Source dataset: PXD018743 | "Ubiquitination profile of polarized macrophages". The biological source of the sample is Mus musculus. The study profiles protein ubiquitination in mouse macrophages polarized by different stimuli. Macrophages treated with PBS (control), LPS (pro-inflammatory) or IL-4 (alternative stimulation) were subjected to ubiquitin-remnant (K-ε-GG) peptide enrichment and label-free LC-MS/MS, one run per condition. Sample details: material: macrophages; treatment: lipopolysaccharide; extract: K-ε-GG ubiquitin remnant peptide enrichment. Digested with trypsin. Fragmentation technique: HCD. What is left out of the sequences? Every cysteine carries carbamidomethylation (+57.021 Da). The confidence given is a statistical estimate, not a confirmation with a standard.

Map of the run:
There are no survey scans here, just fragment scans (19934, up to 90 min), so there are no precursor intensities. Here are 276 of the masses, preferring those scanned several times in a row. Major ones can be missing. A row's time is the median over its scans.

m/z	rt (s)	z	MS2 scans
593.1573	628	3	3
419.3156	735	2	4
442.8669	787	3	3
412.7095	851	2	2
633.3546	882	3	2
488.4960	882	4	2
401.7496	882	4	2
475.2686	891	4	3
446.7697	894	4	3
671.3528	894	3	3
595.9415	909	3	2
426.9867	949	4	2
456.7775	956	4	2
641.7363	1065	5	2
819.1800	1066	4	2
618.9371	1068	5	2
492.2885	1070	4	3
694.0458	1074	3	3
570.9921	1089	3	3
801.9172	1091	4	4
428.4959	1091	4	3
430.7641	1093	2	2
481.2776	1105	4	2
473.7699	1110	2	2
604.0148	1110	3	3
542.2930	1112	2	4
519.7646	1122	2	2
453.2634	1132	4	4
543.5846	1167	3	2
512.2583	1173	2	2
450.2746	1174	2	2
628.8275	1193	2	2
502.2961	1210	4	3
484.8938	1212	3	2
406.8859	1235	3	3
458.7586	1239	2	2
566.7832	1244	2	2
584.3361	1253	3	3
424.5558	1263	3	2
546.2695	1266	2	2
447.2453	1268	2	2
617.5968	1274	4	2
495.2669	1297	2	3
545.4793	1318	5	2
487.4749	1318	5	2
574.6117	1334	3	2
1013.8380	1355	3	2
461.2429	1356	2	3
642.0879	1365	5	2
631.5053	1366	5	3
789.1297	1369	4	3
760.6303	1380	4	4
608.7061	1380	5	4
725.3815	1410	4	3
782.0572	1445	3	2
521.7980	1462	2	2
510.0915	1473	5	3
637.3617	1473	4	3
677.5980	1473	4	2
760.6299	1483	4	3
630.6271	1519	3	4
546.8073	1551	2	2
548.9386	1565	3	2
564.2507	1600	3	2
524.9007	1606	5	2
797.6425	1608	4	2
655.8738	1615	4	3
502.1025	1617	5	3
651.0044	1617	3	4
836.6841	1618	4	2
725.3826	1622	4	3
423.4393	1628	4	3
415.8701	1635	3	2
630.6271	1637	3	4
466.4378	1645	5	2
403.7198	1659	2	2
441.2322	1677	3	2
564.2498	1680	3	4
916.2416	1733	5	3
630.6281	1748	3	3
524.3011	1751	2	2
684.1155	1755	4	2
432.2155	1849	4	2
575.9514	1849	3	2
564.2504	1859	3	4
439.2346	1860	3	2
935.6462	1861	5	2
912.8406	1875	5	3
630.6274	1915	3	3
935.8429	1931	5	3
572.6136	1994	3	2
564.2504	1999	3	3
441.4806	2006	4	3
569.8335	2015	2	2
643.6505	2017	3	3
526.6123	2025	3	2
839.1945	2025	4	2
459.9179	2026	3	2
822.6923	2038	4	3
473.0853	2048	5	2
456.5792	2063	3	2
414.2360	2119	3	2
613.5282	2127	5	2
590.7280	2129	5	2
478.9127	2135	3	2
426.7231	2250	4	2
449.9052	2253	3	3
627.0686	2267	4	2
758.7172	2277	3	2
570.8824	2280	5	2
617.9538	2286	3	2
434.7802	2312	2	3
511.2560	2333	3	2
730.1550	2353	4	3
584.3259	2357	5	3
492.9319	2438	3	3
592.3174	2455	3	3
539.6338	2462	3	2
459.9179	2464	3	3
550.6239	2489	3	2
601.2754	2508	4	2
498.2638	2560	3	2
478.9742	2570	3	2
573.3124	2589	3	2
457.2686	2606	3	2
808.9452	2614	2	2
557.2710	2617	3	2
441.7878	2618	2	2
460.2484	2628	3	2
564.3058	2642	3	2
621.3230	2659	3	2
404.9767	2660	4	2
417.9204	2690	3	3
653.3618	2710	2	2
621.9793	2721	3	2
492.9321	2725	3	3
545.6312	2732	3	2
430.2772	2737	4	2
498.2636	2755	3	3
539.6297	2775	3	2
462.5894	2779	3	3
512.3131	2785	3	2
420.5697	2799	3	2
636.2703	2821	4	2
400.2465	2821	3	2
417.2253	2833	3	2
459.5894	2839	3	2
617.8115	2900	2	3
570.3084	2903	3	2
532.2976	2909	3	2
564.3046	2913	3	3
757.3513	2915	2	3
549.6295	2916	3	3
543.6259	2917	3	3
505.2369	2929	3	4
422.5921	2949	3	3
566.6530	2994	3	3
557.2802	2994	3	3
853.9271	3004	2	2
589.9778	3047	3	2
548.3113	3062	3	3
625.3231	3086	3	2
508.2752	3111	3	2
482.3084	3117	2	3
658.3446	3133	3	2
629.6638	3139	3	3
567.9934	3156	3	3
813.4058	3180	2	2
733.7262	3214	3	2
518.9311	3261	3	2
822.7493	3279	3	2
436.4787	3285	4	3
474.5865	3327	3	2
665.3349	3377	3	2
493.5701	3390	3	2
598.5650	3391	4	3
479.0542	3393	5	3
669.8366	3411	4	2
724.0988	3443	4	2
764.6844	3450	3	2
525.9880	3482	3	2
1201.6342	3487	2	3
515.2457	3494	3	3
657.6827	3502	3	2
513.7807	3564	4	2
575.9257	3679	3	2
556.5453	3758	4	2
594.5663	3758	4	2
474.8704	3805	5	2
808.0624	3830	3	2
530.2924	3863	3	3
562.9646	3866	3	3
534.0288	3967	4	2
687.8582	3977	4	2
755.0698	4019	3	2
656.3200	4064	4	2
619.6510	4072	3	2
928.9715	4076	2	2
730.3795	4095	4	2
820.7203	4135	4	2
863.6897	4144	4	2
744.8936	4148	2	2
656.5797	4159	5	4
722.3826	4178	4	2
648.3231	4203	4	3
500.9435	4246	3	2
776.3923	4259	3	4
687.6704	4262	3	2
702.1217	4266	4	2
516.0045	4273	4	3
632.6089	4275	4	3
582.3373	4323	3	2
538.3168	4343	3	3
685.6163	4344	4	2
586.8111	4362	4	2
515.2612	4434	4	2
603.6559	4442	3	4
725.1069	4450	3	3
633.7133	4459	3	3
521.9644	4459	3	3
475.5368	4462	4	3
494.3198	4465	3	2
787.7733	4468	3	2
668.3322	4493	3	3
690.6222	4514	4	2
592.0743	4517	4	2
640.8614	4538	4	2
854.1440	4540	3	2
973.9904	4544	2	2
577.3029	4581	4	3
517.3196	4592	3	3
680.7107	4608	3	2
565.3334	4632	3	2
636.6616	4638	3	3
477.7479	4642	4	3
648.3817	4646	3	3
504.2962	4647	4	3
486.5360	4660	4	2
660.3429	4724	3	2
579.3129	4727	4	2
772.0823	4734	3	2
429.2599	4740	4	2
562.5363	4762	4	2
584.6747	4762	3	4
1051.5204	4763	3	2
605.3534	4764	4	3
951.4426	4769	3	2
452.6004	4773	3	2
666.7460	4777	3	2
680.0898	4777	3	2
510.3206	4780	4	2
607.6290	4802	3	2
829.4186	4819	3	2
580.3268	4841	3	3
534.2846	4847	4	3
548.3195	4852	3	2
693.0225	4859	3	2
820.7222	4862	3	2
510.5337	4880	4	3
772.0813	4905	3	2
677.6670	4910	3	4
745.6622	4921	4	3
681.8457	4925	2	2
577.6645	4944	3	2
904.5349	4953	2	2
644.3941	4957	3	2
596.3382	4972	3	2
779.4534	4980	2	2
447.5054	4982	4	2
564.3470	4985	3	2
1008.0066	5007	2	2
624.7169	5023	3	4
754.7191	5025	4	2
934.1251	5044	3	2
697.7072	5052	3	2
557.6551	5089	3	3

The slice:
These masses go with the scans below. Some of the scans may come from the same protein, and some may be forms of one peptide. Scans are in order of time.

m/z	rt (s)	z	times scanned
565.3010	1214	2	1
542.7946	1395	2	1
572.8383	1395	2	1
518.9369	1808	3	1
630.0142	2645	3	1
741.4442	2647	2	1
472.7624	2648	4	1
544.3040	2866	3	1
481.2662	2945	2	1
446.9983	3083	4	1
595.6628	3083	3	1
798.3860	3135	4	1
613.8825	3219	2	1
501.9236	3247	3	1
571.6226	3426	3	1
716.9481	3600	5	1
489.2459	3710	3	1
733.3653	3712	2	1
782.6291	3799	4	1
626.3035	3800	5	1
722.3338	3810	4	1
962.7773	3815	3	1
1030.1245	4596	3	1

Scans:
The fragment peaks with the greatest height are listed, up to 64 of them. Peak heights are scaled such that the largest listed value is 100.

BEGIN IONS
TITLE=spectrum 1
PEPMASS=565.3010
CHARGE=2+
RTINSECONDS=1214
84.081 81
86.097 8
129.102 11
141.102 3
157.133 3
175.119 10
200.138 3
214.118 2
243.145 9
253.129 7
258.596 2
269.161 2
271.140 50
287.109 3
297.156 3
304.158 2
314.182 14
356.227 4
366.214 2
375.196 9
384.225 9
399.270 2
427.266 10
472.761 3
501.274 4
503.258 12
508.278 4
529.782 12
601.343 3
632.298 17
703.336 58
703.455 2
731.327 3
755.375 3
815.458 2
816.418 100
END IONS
Rank 1: AK[+114.0429]LAEQAER (prob. 0.99)
From: 14-3-3 protein beta/alpha (Ywhab, Q9CQV8) (or a close relative)
Labelled peaks:
86.097 → L/I immonium
175.119 → y1
297.156 → b2-NH3
304.158 → y2
314.182 → b2
356.227 → internal K[+114.0429]L
375.196 → y3
399.270 → a3
427.266 → b3
503.258 → y4
529.782 → y8++
632.298 → y5
703.336 → y6
816.418 → y7

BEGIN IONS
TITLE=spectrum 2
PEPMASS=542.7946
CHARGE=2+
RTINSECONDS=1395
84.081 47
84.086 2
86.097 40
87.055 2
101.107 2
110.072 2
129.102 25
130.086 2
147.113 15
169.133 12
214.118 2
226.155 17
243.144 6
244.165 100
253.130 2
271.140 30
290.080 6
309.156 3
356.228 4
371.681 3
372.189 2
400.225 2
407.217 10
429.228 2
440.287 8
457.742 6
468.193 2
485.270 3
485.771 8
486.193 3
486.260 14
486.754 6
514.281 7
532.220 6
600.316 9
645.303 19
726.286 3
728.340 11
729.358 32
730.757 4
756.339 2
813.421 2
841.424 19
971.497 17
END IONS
Rank 1: IK[+114.0429]ECPVPK (prob. 0.99)
From: NADPH oxidase 2 (Cybb, Q61093)
Labelled peaks:
84.081 → K-NH3 immonium
86.097 → L/I immonium
101.107 → K immonium
129.102 → y1-H2O
130.086 → y1-NH3
147.113 → y1
226.155 → y2-H2O
244.165 → y2
290.080 → internal EC
356.228 → b2
371.681 → b5++
372.189 → internal K[+114.0429]E
440.287 → y4
485.270 → b3
532.220 → internal K[+114.0429]EC
600.316 → y5
645.303 → b4
729.358 → y6
841.424 → b6
971.497 → y7

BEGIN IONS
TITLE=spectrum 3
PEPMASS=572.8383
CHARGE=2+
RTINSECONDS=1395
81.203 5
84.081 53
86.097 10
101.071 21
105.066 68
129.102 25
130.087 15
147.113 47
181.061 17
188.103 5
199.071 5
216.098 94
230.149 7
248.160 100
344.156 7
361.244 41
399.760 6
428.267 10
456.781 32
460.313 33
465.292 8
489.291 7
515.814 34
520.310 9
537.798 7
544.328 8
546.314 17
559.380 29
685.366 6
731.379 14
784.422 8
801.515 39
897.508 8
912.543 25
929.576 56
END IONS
Rank 1: SQQK[+114.0429]VVITK (prob. 0.99)
From: NADPH oxidase 2 (Cybb, Q61093) (or a close relative)
Labelled peaks:
84.081 → K-NH3 immonium
86.097 → L/I immonium
101.071 → Q immonium
129.102 → y1-H2O
130.087 → y1-NH3
147.113 → y1
188.103 → a2
199.071 → b2-NH3
216.098 → b2
230.149 → y2-H2O
248.160 → y2
344.156 → b3
361.244 → y3
456.781 → y7-NH3++
460.313 → y4
465.292 → y7++
559.380 → y5
685.366 → b5
801.515 → y6
897.508 → b7
912.543 → y7-NH3
929.576 → y7

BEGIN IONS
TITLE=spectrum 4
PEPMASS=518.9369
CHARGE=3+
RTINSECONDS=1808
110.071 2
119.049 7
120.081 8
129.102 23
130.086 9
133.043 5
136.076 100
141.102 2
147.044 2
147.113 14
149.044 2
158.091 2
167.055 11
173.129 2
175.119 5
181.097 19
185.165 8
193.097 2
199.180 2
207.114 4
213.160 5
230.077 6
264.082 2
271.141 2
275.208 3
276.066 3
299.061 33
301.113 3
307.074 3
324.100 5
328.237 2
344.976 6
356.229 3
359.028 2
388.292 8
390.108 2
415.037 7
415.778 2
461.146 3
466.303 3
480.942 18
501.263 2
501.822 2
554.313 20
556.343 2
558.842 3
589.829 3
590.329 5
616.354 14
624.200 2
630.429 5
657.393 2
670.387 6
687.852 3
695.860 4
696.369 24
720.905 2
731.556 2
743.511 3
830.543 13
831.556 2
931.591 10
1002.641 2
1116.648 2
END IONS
Rank 1: YCDNATSLK[+114.0429]LKK (prob. 0.99)
From: NADPH oxidase 2 (Cybb, Q61093)
Labelled peaks:
129.102 → y1-H2O
130.086 → y1-NH3
133.043 → C(cam) immonium
136.076 → Y immonium
147.113 → y1
230.077 → internal DN
275.208 → y2
276.066 → internal CD
301.113 → internal DNA
324.100 → b2
328.237 → internal LK[+114.0429]-CO
356.229 → internal LK[+114.0429]
388.292 → y3
390.108 → internal CDN
415.778 → y6++
461.146 → internal CDNA
466.303 → y7++
501.822 → y8++
556.343 → internal SLK[+114.0429]L
558.842 → y9++
616.354 → y10++
624.200 → b5
630.429 → y4
687.852 → y11-NH3++
696.369 → y11++
743.511 → y5
830.543 → y6
931.591 → y7
1002.641 → y8

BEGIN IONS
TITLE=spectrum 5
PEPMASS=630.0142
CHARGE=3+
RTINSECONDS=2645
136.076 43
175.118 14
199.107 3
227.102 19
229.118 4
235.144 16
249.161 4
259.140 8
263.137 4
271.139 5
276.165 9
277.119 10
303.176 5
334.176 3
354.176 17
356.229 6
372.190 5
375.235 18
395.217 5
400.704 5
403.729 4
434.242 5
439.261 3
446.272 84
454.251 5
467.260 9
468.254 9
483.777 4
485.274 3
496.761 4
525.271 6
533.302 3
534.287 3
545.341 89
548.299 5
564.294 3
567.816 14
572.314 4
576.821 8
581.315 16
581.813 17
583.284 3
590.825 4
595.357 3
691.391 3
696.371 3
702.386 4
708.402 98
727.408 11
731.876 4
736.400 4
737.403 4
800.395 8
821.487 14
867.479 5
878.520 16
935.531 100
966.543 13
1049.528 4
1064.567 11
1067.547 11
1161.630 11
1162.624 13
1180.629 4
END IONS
Rank 1: EK[+114.0429]IKNPEGGLYVAVTR (prob. 0.99)
From: NADPH oxidase 2 (Cybb, Q61093)
Labelled peaks:
136.076 → Y immonium
175.118 → y1
199.107 → internal PE-CO
227.102 → internal PE
235.144 → internal YV-CO
259.140 → y2-NH3
263.137 → internal YV
276.165 → y2
334.176 → internal GLY
354.176 → b2-H2O
356.229 → internal K[+114.0429]I
372.190 → b2
375.235 → y3
403.729 → b6-H2O++
446.272 → y4
467.260 → b3-H2O
468.254 → b3-NH3
485.274 → b3
496.761 → b8-H2O++
525.271 → b9-H2O++
545.341 → y5
572.314 → y11-H2O++
581.315 → y11++
581.813 → b10-H2O++
590.825 → b10++
595.357 → b4-H2O
702.386 → y13++
708.402 → y6
727.408 → b5
821.487 → y7
878.520 → y8
935.531 → y9
1049.528 → b9-H2O
1064.567 → y10
1067.547 → b9
1161.630 → y11
1162.624 → b10-H2O
1180.629 → b10

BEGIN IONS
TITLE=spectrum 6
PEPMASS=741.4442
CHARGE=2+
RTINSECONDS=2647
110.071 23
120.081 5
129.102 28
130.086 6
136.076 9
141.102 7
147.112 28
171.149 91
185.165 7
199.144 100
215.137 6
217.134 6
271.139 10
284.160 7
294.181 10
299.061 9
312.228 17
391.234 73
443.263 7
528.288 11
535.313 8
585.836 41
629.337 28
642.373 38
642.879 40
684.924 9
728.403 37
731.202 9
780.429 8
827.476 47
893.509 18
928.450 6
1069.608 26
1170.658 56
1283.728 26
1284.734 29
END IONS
Rank 1: VVITK[+114.0429]VVTHPFK (prob. 0.99)
From: NADPH oxidase 2 (Cybb, Q61093)
Labelled peaks:
110.071 → H immonium
120.081 → F immonium
129.102 → y1-H2O
130.086 → y1-NH3
147.112 → y1
171.149 → a2
199.144 → b2
215.137 → internal IT
294.181 → y2
312.228 → b3
391.234 → y3
443.263 → internal TK[+114.0429]V
528.288 → y4
535.313 → y8++
585.836 → y9++
629.337 → y5
642.373 → y10++
642.879 → y10++ iso1
728.403 → y6
827.476 → y7
1069.608 → y8
1170.658 → y9
1283.728 → y10
1284.734 → y10 iso1

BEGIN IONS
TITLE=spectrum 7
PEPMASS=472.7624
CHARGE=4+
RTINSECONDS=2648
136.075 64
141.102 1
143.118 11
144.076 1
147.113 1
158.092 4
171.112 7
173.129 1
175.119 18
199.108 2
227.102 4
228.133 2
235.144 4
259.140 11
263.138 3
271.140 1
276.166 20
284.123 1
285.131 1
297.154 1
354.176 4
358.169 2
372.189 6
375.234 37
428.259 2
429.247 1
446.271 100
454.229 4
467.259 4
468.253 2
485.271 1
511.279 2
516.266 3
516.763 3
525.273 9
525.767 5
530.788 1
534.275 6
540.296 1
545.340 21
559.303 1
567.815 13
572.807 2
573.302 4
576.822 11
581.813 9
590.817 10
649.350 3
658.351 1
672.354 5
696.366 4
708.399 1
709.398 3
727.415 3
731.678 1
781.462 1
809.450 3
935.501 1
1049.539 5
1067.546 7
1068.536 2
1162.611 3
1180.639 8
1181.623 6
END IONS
Same neutral mass as scan 5, in a different charge state and at about the same time. The peaks in common include scan 5's b10, b10++, y1, y2, y3, y4, y5 and y6.
Rank 1: EK[+114.0429]IKNPEGGLYVAVTR (prob. 0.99)
From: NADPH oxidase 2 (Cybb, Q61093)
Labelled peaks:
136.075 → Y immonium
143.118 → internal GL-CO
158.092 → y1-NH3
171.112 → internal GL
175.119 → y1
199.108 → internal PE-CO
227.102 → internal PE
228.133 → internal GGL
235.144 → internal YV-CO
259.140 → y2-NH3
263.138 → internal YV
276.166 → y2
284.123 → internal PEG
354.176 → b2-H2O
372.189 → b2
375.234 → y3
428.259 → y4-H2O
429.247 → y4-NH3
446.271 → y4
454.229 → internal PEGGL
467.259 → b3-H2O
485.271 → b3
525.273 → b9-H2O++
525.767 → b9-NH3++
534.275 → b9++
545.340 → y5
572.807 → y11-NH3++
581.813 → b10-H2O++
590.817 → b10++
672.354 → b11++
708.399 → y6
709.398 → b5-H2O
727.415 → b5
935.501 → b7-H2O
1049.539 → b9-H2O
1067.546 → b9
1162.611 → b10-H2O
1180.639 → b10

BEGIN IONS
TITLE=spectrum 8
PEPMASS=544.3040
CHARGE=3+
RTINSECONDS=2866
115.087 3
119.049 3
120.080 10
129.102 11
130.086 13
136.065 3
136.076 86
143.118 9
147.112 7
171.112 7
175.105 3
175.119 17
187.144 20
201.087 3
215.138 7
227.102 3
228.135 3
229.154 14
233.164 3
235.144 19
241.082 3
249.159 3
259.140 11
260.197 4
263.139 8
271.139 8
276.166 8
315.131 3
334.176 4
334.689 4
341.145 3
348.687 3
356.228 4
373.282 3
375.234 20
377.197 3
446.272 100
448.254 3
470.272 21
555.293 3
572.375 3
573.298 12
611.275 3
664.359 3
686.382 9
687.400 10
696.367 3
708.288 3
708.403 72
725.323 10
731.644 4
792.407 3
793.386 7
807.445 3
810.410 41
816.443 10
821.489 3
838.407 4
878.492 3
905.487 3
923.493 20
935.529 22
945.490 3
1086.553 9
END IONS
Compared with scan 7, the neutral mass is about 257.13 Da lighter. Shared peaks include scan 7's y1, y2, y3, y4 and y6. Shifted by that mass: that scan's b9 to 810.410 (b7 here), b10 to 923.493 (b8 here).
Rank 1: IK[+114.0429]NPEGGLYVAVTR (prob. 0.99)
From: NADPH oxidase 2 (Cybb, Q61093)
Labelled peaks:
136.076 → Y immonium
143.118 → internal GL-CO
171.112 → internal GL
175.119 → y1
227.102 → internal PE
228.135 → internal GGL
235.144 → internal YV-CO
259.140 → y2-NH3
263.139 → internal YV
276.166 → y2
334.176 → internal GLY
341.145 → internal NPE
348.687 → b5++
356.228 → b2
375.234 → y3
377.197 → b6++
446.272 → y4
470.272 → b3
696.367 → b5
708.403 → y6
792.407 → b7-H2O
793.386 → b7-NH3
810.410 → b7
821.489 → y7
905.487 → b8-H2O
923.493 → b8
935.529 → y9
1086.553 → b9

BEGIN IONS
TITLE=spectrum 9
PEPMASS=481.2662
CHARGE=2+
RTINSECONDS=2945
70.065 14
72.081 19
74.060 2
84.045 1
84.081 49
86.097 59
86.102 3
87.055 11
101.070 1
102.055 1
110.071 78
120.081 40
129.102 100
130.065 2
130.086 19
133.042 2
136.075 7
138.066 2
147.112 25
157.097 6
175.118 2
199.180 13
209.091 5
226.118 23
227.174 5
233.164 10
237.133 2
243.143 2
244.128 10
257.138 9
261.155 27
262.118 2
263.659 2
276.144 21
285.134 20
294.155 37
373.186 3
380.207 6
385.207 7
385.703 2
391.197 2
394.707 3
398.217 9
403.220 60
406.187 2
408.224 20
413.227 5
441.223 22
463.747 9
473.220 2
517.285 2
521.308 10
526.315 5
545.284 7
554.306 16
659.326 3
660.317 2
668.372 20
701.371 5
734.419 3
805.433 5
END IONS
Rank 1: GVHFIFNK (prob. 0.99)
From: NADPH oxidase 2 (Cybb, Q61093)
Labelled peaks:
72.081 → V immonium
84.081 → K-NH3 immonium
86.097 → L/I immonium
87.055 → N immonium
110.071 → H immonium
120.081 → F immonium
129.102 → a2
130.086 → y1-NH3
147.112 → y1
157.097 → b2
237.133 → internal VH
243.143 → y2-H2O
244.128 → y2-NH3
257.138 → internal HF-CO
261.155 → y2
262.118 → internal FN
276.144 → b3-H2O
285.134 → internal HF
294.155 → b3
391.197 → y3-NH3
394.707 → y6-NH3++
398.217 → internal HFI
403.220 → y6++
408.224 → y3
413.227 → a4
441.223 → b4
521.308 → y4
526.315 → a5
545.284 → internal HFIF
554.306 → b5
668.372 → y5
701.371 → b6
805.433 → y6

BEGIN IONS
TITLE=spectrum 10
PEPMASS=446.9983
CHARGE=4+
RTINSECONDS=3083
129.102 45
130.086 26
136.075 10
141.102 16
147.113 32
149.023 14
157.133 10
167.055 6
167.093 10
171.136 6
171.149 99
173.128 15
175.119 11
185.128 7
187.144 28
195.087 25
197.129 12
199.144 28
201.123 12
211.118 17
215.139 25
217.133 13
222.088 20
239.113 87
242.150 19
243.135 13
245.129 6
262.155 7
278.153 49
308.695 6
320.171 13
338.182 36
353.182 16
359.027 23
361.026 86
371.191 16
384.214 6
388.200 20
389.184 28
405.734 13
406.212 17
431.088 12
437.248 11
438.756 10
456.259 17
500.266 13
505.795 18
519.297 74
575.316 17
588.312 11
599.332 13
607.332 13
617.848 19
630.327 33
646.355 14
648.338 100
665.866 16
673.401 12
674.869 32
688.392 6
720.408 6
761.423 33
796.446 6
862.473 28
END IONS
Rank 1: VVTHPFK[+114.0429]TIELQMK (prob. 0.99)
From: NADPH oxidase 2 (Cybb, Q61093)
Labelled peaks:
129.102 → y1-H2O
130.086 → y1-NH3
147.113 → y1
171.149 → a2
173.128 → internal VT-CO
187.144 → internal TI-CO
197.129 → internal TI-H2O
199.144 → b2
201.123 → internal VT
211.118 → internal TH-CO
215.139 → internal TI
217.133 → internal PF-CO
239.113 → internal TH
242.150 → internal LQ
243.135 → internal IE
245.129 → internal PF
278.153 → y2
320.171 → internal VTH-H2O
338.182 → internal VTH
353.182 → internal ELQ-H2O
371.191 → internal ELQ
388.200 → y3-H2O
389.184 → y3-NH3
406.212 → y3
437.248 → b4
519.297 → y4
588.312 → internal PFK[+114.0429]T
630.327 → y5-H2O
648.338 → y5
665.866 → y10-H2O++
674.869 → y10++
761.423 → y6
862.473 → y7

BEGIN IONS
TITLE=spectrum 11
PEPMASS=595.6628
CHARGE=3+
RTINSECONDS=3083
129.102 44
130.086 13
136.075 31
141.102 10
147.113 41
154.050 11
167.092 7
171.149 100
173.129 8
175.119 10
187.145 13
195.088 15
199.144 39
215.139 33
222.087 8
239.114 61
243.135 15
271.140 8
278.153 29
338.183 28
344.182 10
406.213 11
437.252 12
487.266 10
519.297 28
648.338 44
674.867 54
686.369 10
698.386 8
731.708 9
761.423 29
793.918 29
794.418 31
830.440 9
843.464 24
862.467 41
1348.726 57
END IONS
Same neutral mass as scan 10, at another charge and at about the same time. Shared peaks include that scan's y1, y2, y3, y4, y5, y6, y7 and y10++.
Rank 1: VVTHPFK[+114.0429]TIELQMK (prob. 0.99)
From: NADPH oxidase 2 (Cybb, Q61093)
Labelled peaks:
129.102 → y1-H2O
130.086 → y1-NH3
147.113 → y1
171.149 → a2
187.145 → internal TI-CO
199.144 → b2
215.139 → internal TI
239.114 → internal TH
243.135 → internal IE
278.153 → y2
338.183 → internal VTH
344.182 → internal TIE
406.213 → y3
437.252 → b4
487.266 → internal PFK[+114.0429]
519.297 → y4
648.338 → y5
674.867 → y10++
761.423 → y6
793.918 → y12++
794.418 → y12++ iso1
830.440 → internal PFK[+114.0429]TIE
843.464 → y13++
862.467 → y7
1348.726 → y10

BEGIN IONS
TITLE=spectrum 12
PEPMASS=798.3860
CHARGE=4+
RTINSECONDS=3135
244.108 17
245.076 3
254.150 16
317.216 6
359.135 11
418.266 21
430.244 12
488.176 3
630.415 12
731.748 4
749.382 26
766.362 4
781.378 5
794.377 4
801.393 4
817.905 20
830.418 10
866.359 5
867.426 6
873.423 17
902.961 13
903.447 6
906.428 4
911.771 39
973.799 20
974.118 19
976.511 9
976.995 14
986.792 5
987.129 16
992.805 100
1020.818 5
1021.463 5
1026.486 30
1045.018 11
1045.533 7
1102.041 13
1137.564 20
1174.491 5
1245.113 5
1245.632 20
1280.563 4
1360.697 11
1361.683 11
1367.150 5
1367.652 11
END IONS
Rank 1: LTGWDESQANHFAVHHDEEK[+114.0429]DVITGLK (prob. 0.99)
From: NADPH oxidase 2 (Cybb, Q61093)
Labelled peaks:
244.108 → internal GW
245.076 → internal DE
254.150 → b3-H2O
317.216 → y3
359.135 → internal GWD
418.266 → y4
488.176 → internal GWDE
630.415 → y6
749.382 → y12++
801.393 → y20+++
817.905 → y13++
830.418 → y21+++
873.423 → y22+++
902.961 → y15++
911.771 → y23+++
973.799 → y24+++
976.511 → y16++
992.805 → y25+++
1026.486 → y26+++
1045.018 → y17++
1102.041 → y18++
1137.564 → y19++
1245.113 → y21++
1360.697 → y11
1367.150 → y23++
1367.652 → y23++ iso1

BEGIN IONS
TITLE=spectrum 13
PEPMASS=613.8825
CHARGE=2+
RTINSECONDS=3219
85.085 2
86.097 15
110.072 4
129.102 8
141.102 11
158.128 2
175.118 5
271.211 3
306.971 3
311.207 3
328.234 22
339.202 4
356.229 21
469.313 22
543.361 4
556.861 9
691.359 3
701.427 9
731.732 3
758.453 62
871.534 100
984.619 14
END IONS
Rank 1: K[+114.0429]LLGSALALAR (prob. 0.99)
From: NADPH oxidase 2 (Cybb, Q61093)
Labelled peaks:
86.097 → L/I immonium
175.118 → y1
328.234 → a2
339.202 → b2-NH3
356.229 → b2
469.313 → b3
543.361 → y5
701.427 → y7
758.453 → y8
871.534 → y9
984.619 → y10

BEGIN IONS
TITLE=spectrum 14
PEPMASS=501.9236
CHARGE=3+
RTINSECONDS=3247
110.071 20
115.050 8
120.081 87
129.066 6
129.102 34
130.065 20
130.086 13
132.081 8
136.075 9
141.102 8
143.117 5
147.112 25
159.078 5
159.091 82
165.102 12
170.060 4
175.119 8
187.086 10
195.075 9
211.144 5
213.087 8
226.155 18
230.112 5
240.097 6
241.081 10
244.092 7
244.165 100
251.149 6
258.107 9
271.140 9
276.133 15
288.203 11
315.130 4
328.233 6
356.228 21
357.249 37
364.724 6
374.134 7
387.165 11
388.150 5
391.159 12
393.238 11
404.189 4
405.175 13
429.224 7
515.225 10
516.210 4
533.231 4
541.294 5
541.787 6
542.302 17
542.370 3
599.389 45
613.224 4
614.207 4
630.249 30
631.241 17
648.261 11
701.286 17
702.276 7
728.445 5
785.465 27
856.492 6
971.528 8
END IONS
Rank 1: QEFQDAWK[+114.0429]LPK (prob. 0.99)
From: NADPH oxidase 2 (Cybb, Q61093)
Labelled peaks:
120.081 → F immonium
129.102 → y1-H2O
130.086 → y1-NH3
147.112 → y1
159.091 → W immonium
211.144 → internal LP
226.155 → y2-H2O
230.112 → a2
240.097 → b2-H2O
241.081 → b2-NH3
244.092 → internal QD
244.165 → y2
258.107 → b2
276.133 → internal FQ
315.130 → internal QDA
328.233 → internal K[+114.0429]L-CO
356.228 → internal K[+114.0429]L
357.249 → y3
387.165 → b3-H2O
388.150 → b3-NH3
391.159 → internal FQD
393.238 → y5++
405.175 → b3
429.224 → internal WK[+114.0429]
515.225 → b4-H2O
516.210 → b4-NH3
533.231 → b4
541.294 → y8-H2O++
541.787 → y8-NH3++
599.389 → y4
630.249 → b5-H2O
648.261 → b5
701.286 → b6-H2O
702.276 → b6-NH3
785.465 → y5
971.528 → y7

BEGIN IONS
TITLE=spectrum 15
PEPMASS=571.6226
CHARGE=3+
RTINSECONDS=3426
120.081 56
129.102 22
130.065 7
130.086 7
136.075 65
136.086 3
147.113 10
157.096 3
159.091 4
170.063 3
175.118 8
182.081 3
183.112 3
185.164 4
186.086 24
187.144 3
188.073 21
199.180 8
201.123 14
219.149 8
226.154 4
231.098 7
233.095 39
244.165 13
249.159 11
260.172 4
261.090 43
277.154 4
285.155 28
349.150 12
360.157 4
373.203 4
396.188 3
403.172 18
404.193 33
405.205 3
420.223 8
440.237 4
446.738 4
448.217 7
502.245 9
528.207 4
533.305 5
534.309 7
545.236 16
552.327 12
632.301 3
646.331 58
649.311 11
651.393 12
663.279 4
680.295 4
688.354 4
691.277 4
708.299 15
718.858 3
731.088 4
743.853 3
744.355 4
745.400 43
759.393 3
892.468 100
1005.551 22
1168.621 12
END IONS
Rank 1: MEVGQYIFVK[+114.0429]CPK (prob. 0.99)
From: NADPH oxidase 2 (Cybb, Q61093)
Labelled peaks:
120.081 → F immonium
129.102 → y1-H2O
130.086 → y1-NH3
136.075 → Y immonium
147.113 → y1
157.096 → internal VG
186.086 → internal GQ
226.154 → y2-H2O
233.095 → a2
244.165 → y2
249.159 → internal YI-CO
261.090 → b2
277.154 → internal YI
285.155 → internal VGQ
349.150 → internal GQY
360.157 → b3
373.203 → y5++
403.172 → internal K[+114.0429]C
404.193 → y3
446.738 → y6++
448.217 → internal VGQY
502.245 → internal VK[+114.0429]C
528.207 → b5-NH3
545.236 → b5
646.331 → y4
649.311 → internal FVK[+114.0429]C
691.277 → b6-NH3
708.299 → b6
745.400 → y5
892.468 → y6
1005.551 → y7
1168.621 → y8

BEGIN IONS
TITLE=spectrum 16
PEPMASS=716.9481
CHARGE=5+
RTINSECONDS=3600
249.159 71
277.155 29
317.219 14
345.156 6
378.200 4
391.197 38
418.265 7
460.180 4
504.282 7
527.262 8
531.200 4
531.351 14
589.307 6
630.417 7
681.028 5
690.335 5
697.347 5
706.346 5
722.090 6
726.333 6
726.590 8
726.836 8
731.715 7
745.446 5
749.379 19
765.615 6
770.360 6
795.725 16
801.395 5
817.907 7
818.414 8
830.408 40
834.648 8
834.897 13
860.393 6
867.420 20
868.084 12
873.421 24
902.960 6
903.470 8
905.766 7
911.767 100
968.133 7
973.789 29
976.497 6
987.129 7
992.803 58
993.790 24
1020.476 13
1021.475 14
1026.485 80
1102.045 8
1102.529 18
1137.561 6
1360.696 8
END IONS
Against scan 12, the neutral mass is about 390.19 Da heavier. Shared peaks include scan 12's y19++, y20+++, y21+++, y22+++, y23+++, y24+++, y25+++ and y26+++.
Rank 1: NIYLTGWDESQANHFAVHHDEEK[+114.0429]DVITGLK (prob. 0.99)
From: NADPH oxidase 2 (Cybb, Q61093)
Labelled peaks:
249.159 → internal IY-CO
277.155 → internal IY
317.219 → y3
345.156 → internal TGW
378.200 → internal YLT
391.197 → b3
418.265 → y4
460.180 → internal TGWD
504.282 → b4
531.351 → y5
630.417 → y6
745.446 → y7
749.379 → y12++
801.395 → y20+++
817.907 → y13++
818.414 → y13++ iso1
830.408 → y21+++
873.421 → y22+++
902.960 → y15++
903.470 → y15++ iso1
911.767 → y23+++
973.789 → y24+++
976.497 → y16++
992.803 → y25+++
1026.485 → y26+++
1102.045 → y18++
1137.561 → y19++
1360.696 → y11

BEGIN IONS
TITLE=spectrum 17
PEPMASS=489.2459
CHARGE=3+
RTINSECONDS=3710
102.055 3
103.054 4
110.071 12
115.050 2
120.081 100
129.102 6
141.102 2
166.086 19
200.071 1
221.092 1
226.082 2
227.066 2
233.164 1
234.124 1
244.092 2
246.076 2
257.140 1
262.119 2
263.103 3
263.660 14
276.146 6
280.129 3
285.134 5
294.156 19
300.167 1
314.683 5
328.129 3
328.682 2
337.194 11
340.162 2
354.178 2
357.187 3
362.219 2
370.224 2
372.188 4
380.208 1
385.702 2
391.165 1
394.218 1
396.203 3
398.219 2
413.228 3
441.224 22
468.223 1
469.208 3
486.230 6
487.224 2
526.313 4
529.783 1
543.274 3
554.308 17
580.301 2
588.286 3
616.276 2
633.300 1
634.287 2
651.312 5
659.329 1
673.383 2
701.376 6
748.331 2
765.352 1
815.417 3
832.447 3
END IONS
Against scan 9, this peptide measures about 504.20 Da heavier. Recurring here: that scan's b3, b4, b5 and b6. Moved by the same mass: scan 9's y1 to 651.312 (y4 here), y2 to 765.352 (y5 here).
Rank 1: GVHFIFNK[+114.0429]ENF (prob. 0.99)
From: NADPH oxidase 2 (Cybb, Q61093)
Labelled peaks:
102.055 → E immonium
110.071 → H immonium
120.081 → F immonium
129.102 → a2
166.086 → y1
226.082 → internal EN-H2O
244.092 → internal EN
257.140 → internal HF-CO
262.119 → y2-H2O
263.103 → y2-NH3
276.146 → b3-H2O
280.129 → y2
285.134 → internal HF
294.156 → b3
354.178 → internal K[+114.0429]E-H2O
357.187 → internal NK[+114.0429]
372.188 → internal K[+114.0429]E
391.165 → y3-H2O
398.219 → internal HFI
413.228 → a4
441.224 → b4
468.223 → internal NK[+114.0429]E-H2O
486.230 → internal NK[+114.0429]E
526.313 → a5
554.308 → b5
633.300 → y4-H2O
634.287 → y4-NH3
651.312 → y4
673.383 → a6
701.376 → b6
748.331 → y5-NH3
765.352 → y5
815.417 → b7

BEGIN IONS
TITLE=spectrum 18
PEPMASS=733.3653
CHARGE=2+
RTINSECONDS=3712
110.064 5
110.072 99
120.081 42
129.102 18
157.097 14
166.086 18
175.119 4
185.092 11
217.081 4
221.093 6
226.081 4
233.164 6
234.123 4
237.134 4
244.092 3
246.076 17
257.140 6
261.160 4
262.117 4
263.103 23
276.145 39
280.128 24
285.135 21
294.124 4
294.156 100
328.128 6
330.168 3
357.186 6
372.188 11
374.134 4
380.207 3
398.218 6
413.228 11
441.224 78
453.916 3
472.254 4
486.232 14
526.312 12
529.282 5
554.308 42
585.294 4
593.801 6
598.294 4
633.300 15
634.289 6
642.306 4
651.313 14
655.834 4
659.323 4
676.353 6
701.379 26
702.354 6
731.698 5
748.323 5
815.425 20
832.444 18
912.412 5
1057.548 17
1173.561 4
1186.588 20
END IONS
Same neutral mass as scan 17, in a different charge state and at about the same time. Shared peaks include scan 17's b3, b4, b5, b6, b7, y1, y2 and y4.
Rank 1: GVHFIFNK[+114.0429]ENF (prob. 0.99)
From: NADPH oxidase 2 (Cybb, Q61093)
Labelled peaks:
110.072 → H immonium
120.081 → F immonium
129.102 → a2
157.097 → b2
166.086 → y1
226.081 → internal EN-H2O
233.164 → internal FI-CO
237.134 → internal VH
244.092 → internal EN
257.140 → internal HF-CO
261.160 → internal FI
262.117 → y2-H2O
263.103 → y2-NH3
276.145 → b3-H2O
280.128 → y2
285.135 → internal HF
294.156 → b3
357.186 → internal NK[+114.0429]
372.188 → internal K[+114.0429]E
398.218 → internal HFI
413.228 → a4
441.224 → b4
486.232 → internal NK[+114.0429]E
526.312 → a5
529.282 → b8++
554.308 → b5
585.294 → b9-NH3++
593.801 → b9++
633.300 → y4-H2O
634.289 → y4-NH3
642.306 → b10-NH3++
651.313 → y4
701.379 → b6
748.323 → y5-NH3
815.425 → b7
912.412 → y6
1057.548 → b8
1186.588 → b9

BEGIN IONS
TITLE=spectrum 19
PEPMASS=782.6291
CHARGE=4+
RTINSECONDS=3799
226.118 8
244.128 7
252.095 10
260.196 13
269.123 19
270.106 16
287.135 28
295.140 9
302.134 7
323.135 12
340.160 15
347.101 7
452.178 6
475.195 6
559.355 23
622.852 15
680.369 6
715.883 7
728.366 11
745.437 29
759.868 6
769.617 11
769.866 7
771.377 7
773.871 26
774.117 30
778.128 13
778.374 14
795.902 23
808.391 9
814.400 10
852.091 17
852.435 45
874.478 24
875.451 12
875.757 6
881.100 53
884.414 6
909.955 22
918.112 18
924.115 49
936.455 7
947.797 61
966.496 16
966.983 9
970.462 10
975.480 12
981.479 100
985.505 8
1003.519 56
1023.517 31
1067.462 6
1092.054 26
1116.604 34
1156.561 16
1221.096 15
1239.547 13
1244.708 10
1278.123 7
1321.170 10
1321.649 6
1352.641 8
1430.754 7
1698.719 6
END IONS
Rank 1: GQTAESLEEHNLDICADKIEEWGK[+114.0429]IK (prob. 0.98)
From: NADPH oxidase 2 (Cybb, Q61093)
Labelled peaks:
244.128 → internal DK
260.196 → y2
269.123 → b3-H2O
270.106 → b3-NH3
287.135 → b3
302.134 → internal TAE
340.160 → b4-H2O
347.101 → internal CAD
475.195 → internal CADK
559.355 → y4
622.852 → y9++
680.369 → y10++
715.883 → y11++
728.366 → y17+++
745.437 → y5
771.377 → y18+++
778.128 → prec-H2O++++
778.374 → prec-NH3++++
795.902 → y12++
814.400 → y19+++
852.091 → y20+++
852.435 → y13++
874.478 → y6
881.100 → y21+++
909.955 → y14++
924.115 → y22+++
947.797 → y23+++
966.496 → y15++
981.479 → y24+++
985.505 → y7-H2O
1003.519 → y7
1023.517 → y16++
1092.054 → y17++
1116.604 → y8
1156.561 → y18++
1221.096 → y19++
1244.708 → y9
1430.754 → y11

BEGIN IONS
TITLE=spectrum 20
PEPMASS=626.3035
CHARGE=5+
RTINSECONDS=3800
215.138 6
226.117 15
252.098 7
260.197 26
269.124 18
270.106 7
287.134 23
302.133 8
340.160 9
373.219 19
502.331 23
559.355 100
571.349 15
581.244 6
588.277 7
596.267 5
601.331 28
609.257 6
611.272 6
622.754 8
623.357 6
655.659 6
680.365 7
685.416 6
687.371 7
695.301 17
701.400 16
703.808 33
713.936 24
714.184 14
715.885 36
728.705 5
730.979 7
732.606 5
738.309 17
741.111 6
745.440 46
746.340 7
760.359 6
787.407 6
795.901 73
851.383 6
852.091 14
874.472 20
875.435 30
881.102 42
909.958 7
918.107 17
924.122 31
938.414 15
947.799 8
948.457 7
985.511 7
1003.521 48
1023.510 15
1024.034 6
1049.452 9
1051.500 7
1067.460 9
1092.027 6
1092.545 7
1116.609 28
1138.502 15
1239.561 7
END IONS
Same neutral mass as scan 19, at another charge and at about the same time. Shared peaks include that scan's y11++, y12++, y14++, y16++, y20+++, y21+++, y22+++ and y23+++.
Rank 1: GQTAESLEEHNLDICADKIEEWGK[+114.0429]IK (prob. 0.95)
From: NADPH oxidase 2 (Cybb, Q61093)
Labelled peaks:
260.197 → y2
269.124 → b3-H2O
270.106 → b3-NH3
287.134 → b3
302.133 → internal TAE
340.160 → b4-H2O
373.219 → y5++
502.331 → y3
559.355 → y4
680.365 → y10++
703.808 → b13-H2O++
715.885 → y11++
745.440 → y5
760.359 → b14-H2O++
795.901 → y12++
852.091 → y20+++
874.472 → y6
881.102 → y21+++
909.958 → y14++
924.122 → y22+++
947.799 → y23+++
985.511 → y7-H2O
1003.521 → y7
1023.510 → y16++
1116.609 → y8

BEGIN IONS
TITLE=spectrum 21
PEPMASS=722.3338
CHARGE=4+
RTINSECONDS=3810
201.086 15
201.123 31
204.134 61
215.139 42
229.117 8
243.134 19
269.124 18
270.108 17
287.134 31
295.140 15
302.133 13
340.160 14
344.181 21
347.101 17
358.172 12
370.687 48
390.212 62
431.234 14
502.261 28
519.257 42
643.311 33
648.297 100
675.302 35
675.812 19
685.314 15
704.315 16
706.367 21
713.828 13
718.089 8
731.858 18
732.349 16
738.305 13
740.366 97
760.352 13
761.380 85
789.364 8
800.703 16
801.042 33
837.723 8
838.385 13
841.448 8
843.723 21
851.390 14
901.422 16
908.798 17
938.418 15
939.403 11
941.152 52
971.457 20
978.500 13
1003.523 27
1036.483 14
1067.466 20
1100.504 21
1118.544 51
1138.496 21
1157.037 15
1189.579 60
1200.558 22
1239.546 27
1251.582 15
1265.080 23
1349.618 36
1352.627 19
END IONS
Compared with scan 20, this peptide measures about 241.18 Da lighter. Recurring here: that scan's b3. Moved by the same mass, divided by the ion's charge: that scan's y12++ to 675.302 (y10++ here), y14++ to 789.364 (y12++ here), y21+++ to 800.703 (y19+++ here), y22+++ to 843.723 (y20+++ here).
Rank 1: GQTAESLEEHNLDICADK[+114.0429]IEEWGK (prob. 0.99)
From: NADPH oxidase 2 (Cybb, Q61093)
Labelled peaks:
201.086 → internal AE
201.123 → internal SL
204.134 → y2
215.139 → internal LE-CO
229.117 → internal LD
243.134 → internal LE
269.124 → b3-H2O
270.108 → b3-NH3
287.134 → b3
302.133 → internal TAE
340.160 → b4-H2O
347.101 → internal CAD
358.172 → b4
390.212 → y3
502.261 → y7++
519.257 → y4
648.297 → y5
675.302 → y10++
731.858 → y11++
760.352 → b14-H2O++
761.380 → y6
789.364 → y12++
800.703 → y19+++
801.042 → y19+++ iso1
843.723 → y20+++
971.457 → y15++
1003.523 → y7
1100.504 → y17++
1118.544 → y8
1157.037 → y18++
1189.579 → y9
1200.558 → y19++
1265.080 → y20++
1349.618 → y10

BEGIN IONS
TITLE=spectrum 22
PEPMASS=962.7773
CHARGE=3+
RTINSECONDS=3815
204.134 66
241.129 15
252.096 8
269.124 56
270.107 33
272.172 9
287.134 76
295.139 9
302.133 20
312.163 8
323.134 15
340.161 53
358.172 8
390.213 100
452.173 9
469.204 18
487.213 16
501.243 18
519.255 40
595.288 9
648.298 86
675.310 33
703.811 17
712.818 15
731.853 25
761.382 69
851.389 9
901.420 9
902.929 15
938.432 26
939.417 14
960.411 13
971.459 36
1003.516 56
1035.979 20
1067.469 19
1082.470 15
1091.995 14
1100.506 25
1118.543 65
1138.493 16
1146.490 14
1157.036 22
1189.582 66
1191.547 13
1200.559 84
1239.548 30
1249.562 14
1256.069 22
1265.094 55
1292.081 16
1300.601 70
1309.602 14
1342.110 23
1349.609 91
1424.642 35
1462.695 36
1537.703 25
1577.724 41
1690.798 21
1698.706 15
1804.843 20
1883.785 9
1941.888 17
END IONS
Same neutral mass as scan 21, at another charge and at about the same time. The peaks in common include scan 21's y10, y10++, y11++, y15++, y17++, y18++, y19++ and y20++.
Rank 1: GQTAESLEEHNLDICADK[+114.0429]IEEWGK (prob. 0.99)
From: NADPH oxidase 2 (Cybb, Q61093)
Labelled peaks:
204.134 → y2
269.124 → b3-H2O
270.107 → b3-NH3
287.134 → b3
302.133 → internal TAE
340.161 → b4-H2O
358.172 → b4
390.213 → y3
469.204 → b5-H2O
487.213 → b5
501.243 → y4-H2O
519.255 → y4
595.288 → y9++
648.298 → y5
675.310 → y10++
703.811 → b13-H2O++
712.818 → b13++
731.853 → y11++
761.382 → y6
902.929 → y14++
971.459 → y15++
1003.516 → y7
1035.979 → y16++
1082.470 → b10
1091.995 → y17-NH3++
1100.506 → y17++
1118.543 → y8
1157.036 → y18++
1189.582 → y9
1191.547 → y19-H2O++
1200.559 → y19++
1256.069 → y20-H2O++
1265.094 → y20++
1292.081 → y21-NH3++
1300.601 → y21++
1309.602 → b12
1342.110 → b22++
1349.609 → y10
1424.642 → b13
1462.695 → y11
1537.703 → b14
1577.724 → y12
1690.798 → y13
1804.843 → y14
1883.785 → b17
1941.888 → y15

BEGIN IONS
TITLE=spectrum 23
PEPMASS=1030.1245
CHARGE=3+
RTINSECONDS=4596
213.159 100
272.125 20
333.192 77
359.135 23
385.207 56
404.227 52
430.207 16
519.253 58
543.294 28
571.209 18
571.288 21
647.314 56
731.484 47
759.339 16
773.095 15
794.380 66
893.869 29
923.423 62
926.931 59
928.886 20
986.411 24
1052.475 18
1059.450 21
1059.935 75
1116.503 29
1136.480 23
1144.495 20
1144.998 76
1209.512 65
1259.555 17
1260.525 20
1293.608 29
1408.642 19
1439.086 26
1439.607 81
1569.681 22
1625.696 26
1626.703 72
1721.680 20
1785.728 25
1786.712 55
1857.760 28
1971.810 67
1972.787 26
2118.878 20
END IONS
Rank 1: IVGDWTEGLFNACGCDK[+114.0429]QEFQDAWK (prob. 0.99)
From: NADPH oxidase 2 (Cybb, Q61093)
Labelled peaks:
213.159 → b2
272.125 → internal VGD
333.192 → y2
359.135 → internal GDW
385.207 → b4
404.227 → y3
519.253 → y4
543.294 → a5
571.288 → b5
647.314 → y5
794.380 → y6
923.423 → y7
928.886 → y14++
1059.450 → y16++
1144.495 → y18++
1293.608 → y9
1408.642 → y10
1625.696 → y12
1785.728 → y13

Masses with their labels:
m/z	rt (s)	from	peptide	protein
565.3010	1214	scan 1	AK[+114.0429]LAEQAER	Ywhab (or a close relative)
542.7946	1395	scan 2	IK[+114.0429]ECPVPK	Cybb
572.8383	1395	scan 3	SQQK[+114.0429]VVITK	Cybb (or a close relative)
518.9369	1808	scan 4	YCDNATSLK[+114.0429]LKK	Cybb
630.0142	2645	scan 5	EK[+114.0429]IKNPEGGLYVAVTR	Cybb
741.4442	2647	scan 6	VVITK[+114.0429]VVTHPFK	Cybb
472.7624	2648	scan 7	EK[+114.0429]IKNPEGGLYVAVTR	Cybb
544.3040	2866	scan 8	IK[+114.0429]NPEGGLYVAVTR	Cybb
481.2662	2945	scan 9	GVHFIFNK	Cybb
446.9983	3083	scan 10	VVTHPFK[+114.0429]TIELQMK	Cybb
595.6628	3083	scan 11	VVTHPFK[+114.0429]TIELQMK	Cybb
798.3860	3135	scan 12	LTGWDESQANHFAVHHDEEK[+114.0429]DVITGLK	Cybb
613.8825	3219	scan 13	K[+114.0429]LLGSALALAR	Cybb
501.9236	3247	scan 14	QEFQDAWK[+114.0429]LPK	Cybb
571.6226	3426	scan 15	MEVGQYIFVK[+114.0429]CPK	Cybb
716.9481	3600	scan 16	NIYLTGWDESQANHFAVHHDEEK[+114.0429]DVITGLK	Cybb
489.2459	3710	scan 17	GVHFIFNK[+114.0429]ENF	Cybb
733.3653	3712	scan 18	GVHFIFNK[+114.0429]ENF	Cybb
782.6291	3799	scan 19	GQTAESLEEHNLDICADKIEEWGK[+114.0429]IK	Cybb
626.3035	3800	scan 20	GQTAESLEEHNLDICADKIEEWGK[+114.0429]IK	Cybb
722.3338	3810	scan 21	GQTAESLEEHNLDICADK[+114.0429]IEEWGK	Cybb
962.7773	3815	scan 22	GQTAESLEEHNLDICADK[+114.0429]IEEWGK	Cybb
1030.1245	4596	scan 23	IVGDWTEGLFNACGCDK[+114.0429]QEFQDAWK	Cybb

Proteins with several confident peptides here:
- Scans 2, 3, 4, 5, 6, 7, 8, 9, 10, 11, 12, 13, 14, 15, 16, 17, 18, 19, 20, 21, 22 and 23: 17 peptides of NADPH oxidase 2 (Cybb, Q61093). These scans cover residues 44-54, 158-173, 230-261, 291-313, 319-331, 357-384, 427-438, 477-506 and 560-570 of its 570 residues. 1 of the peptides could also come from a close relative.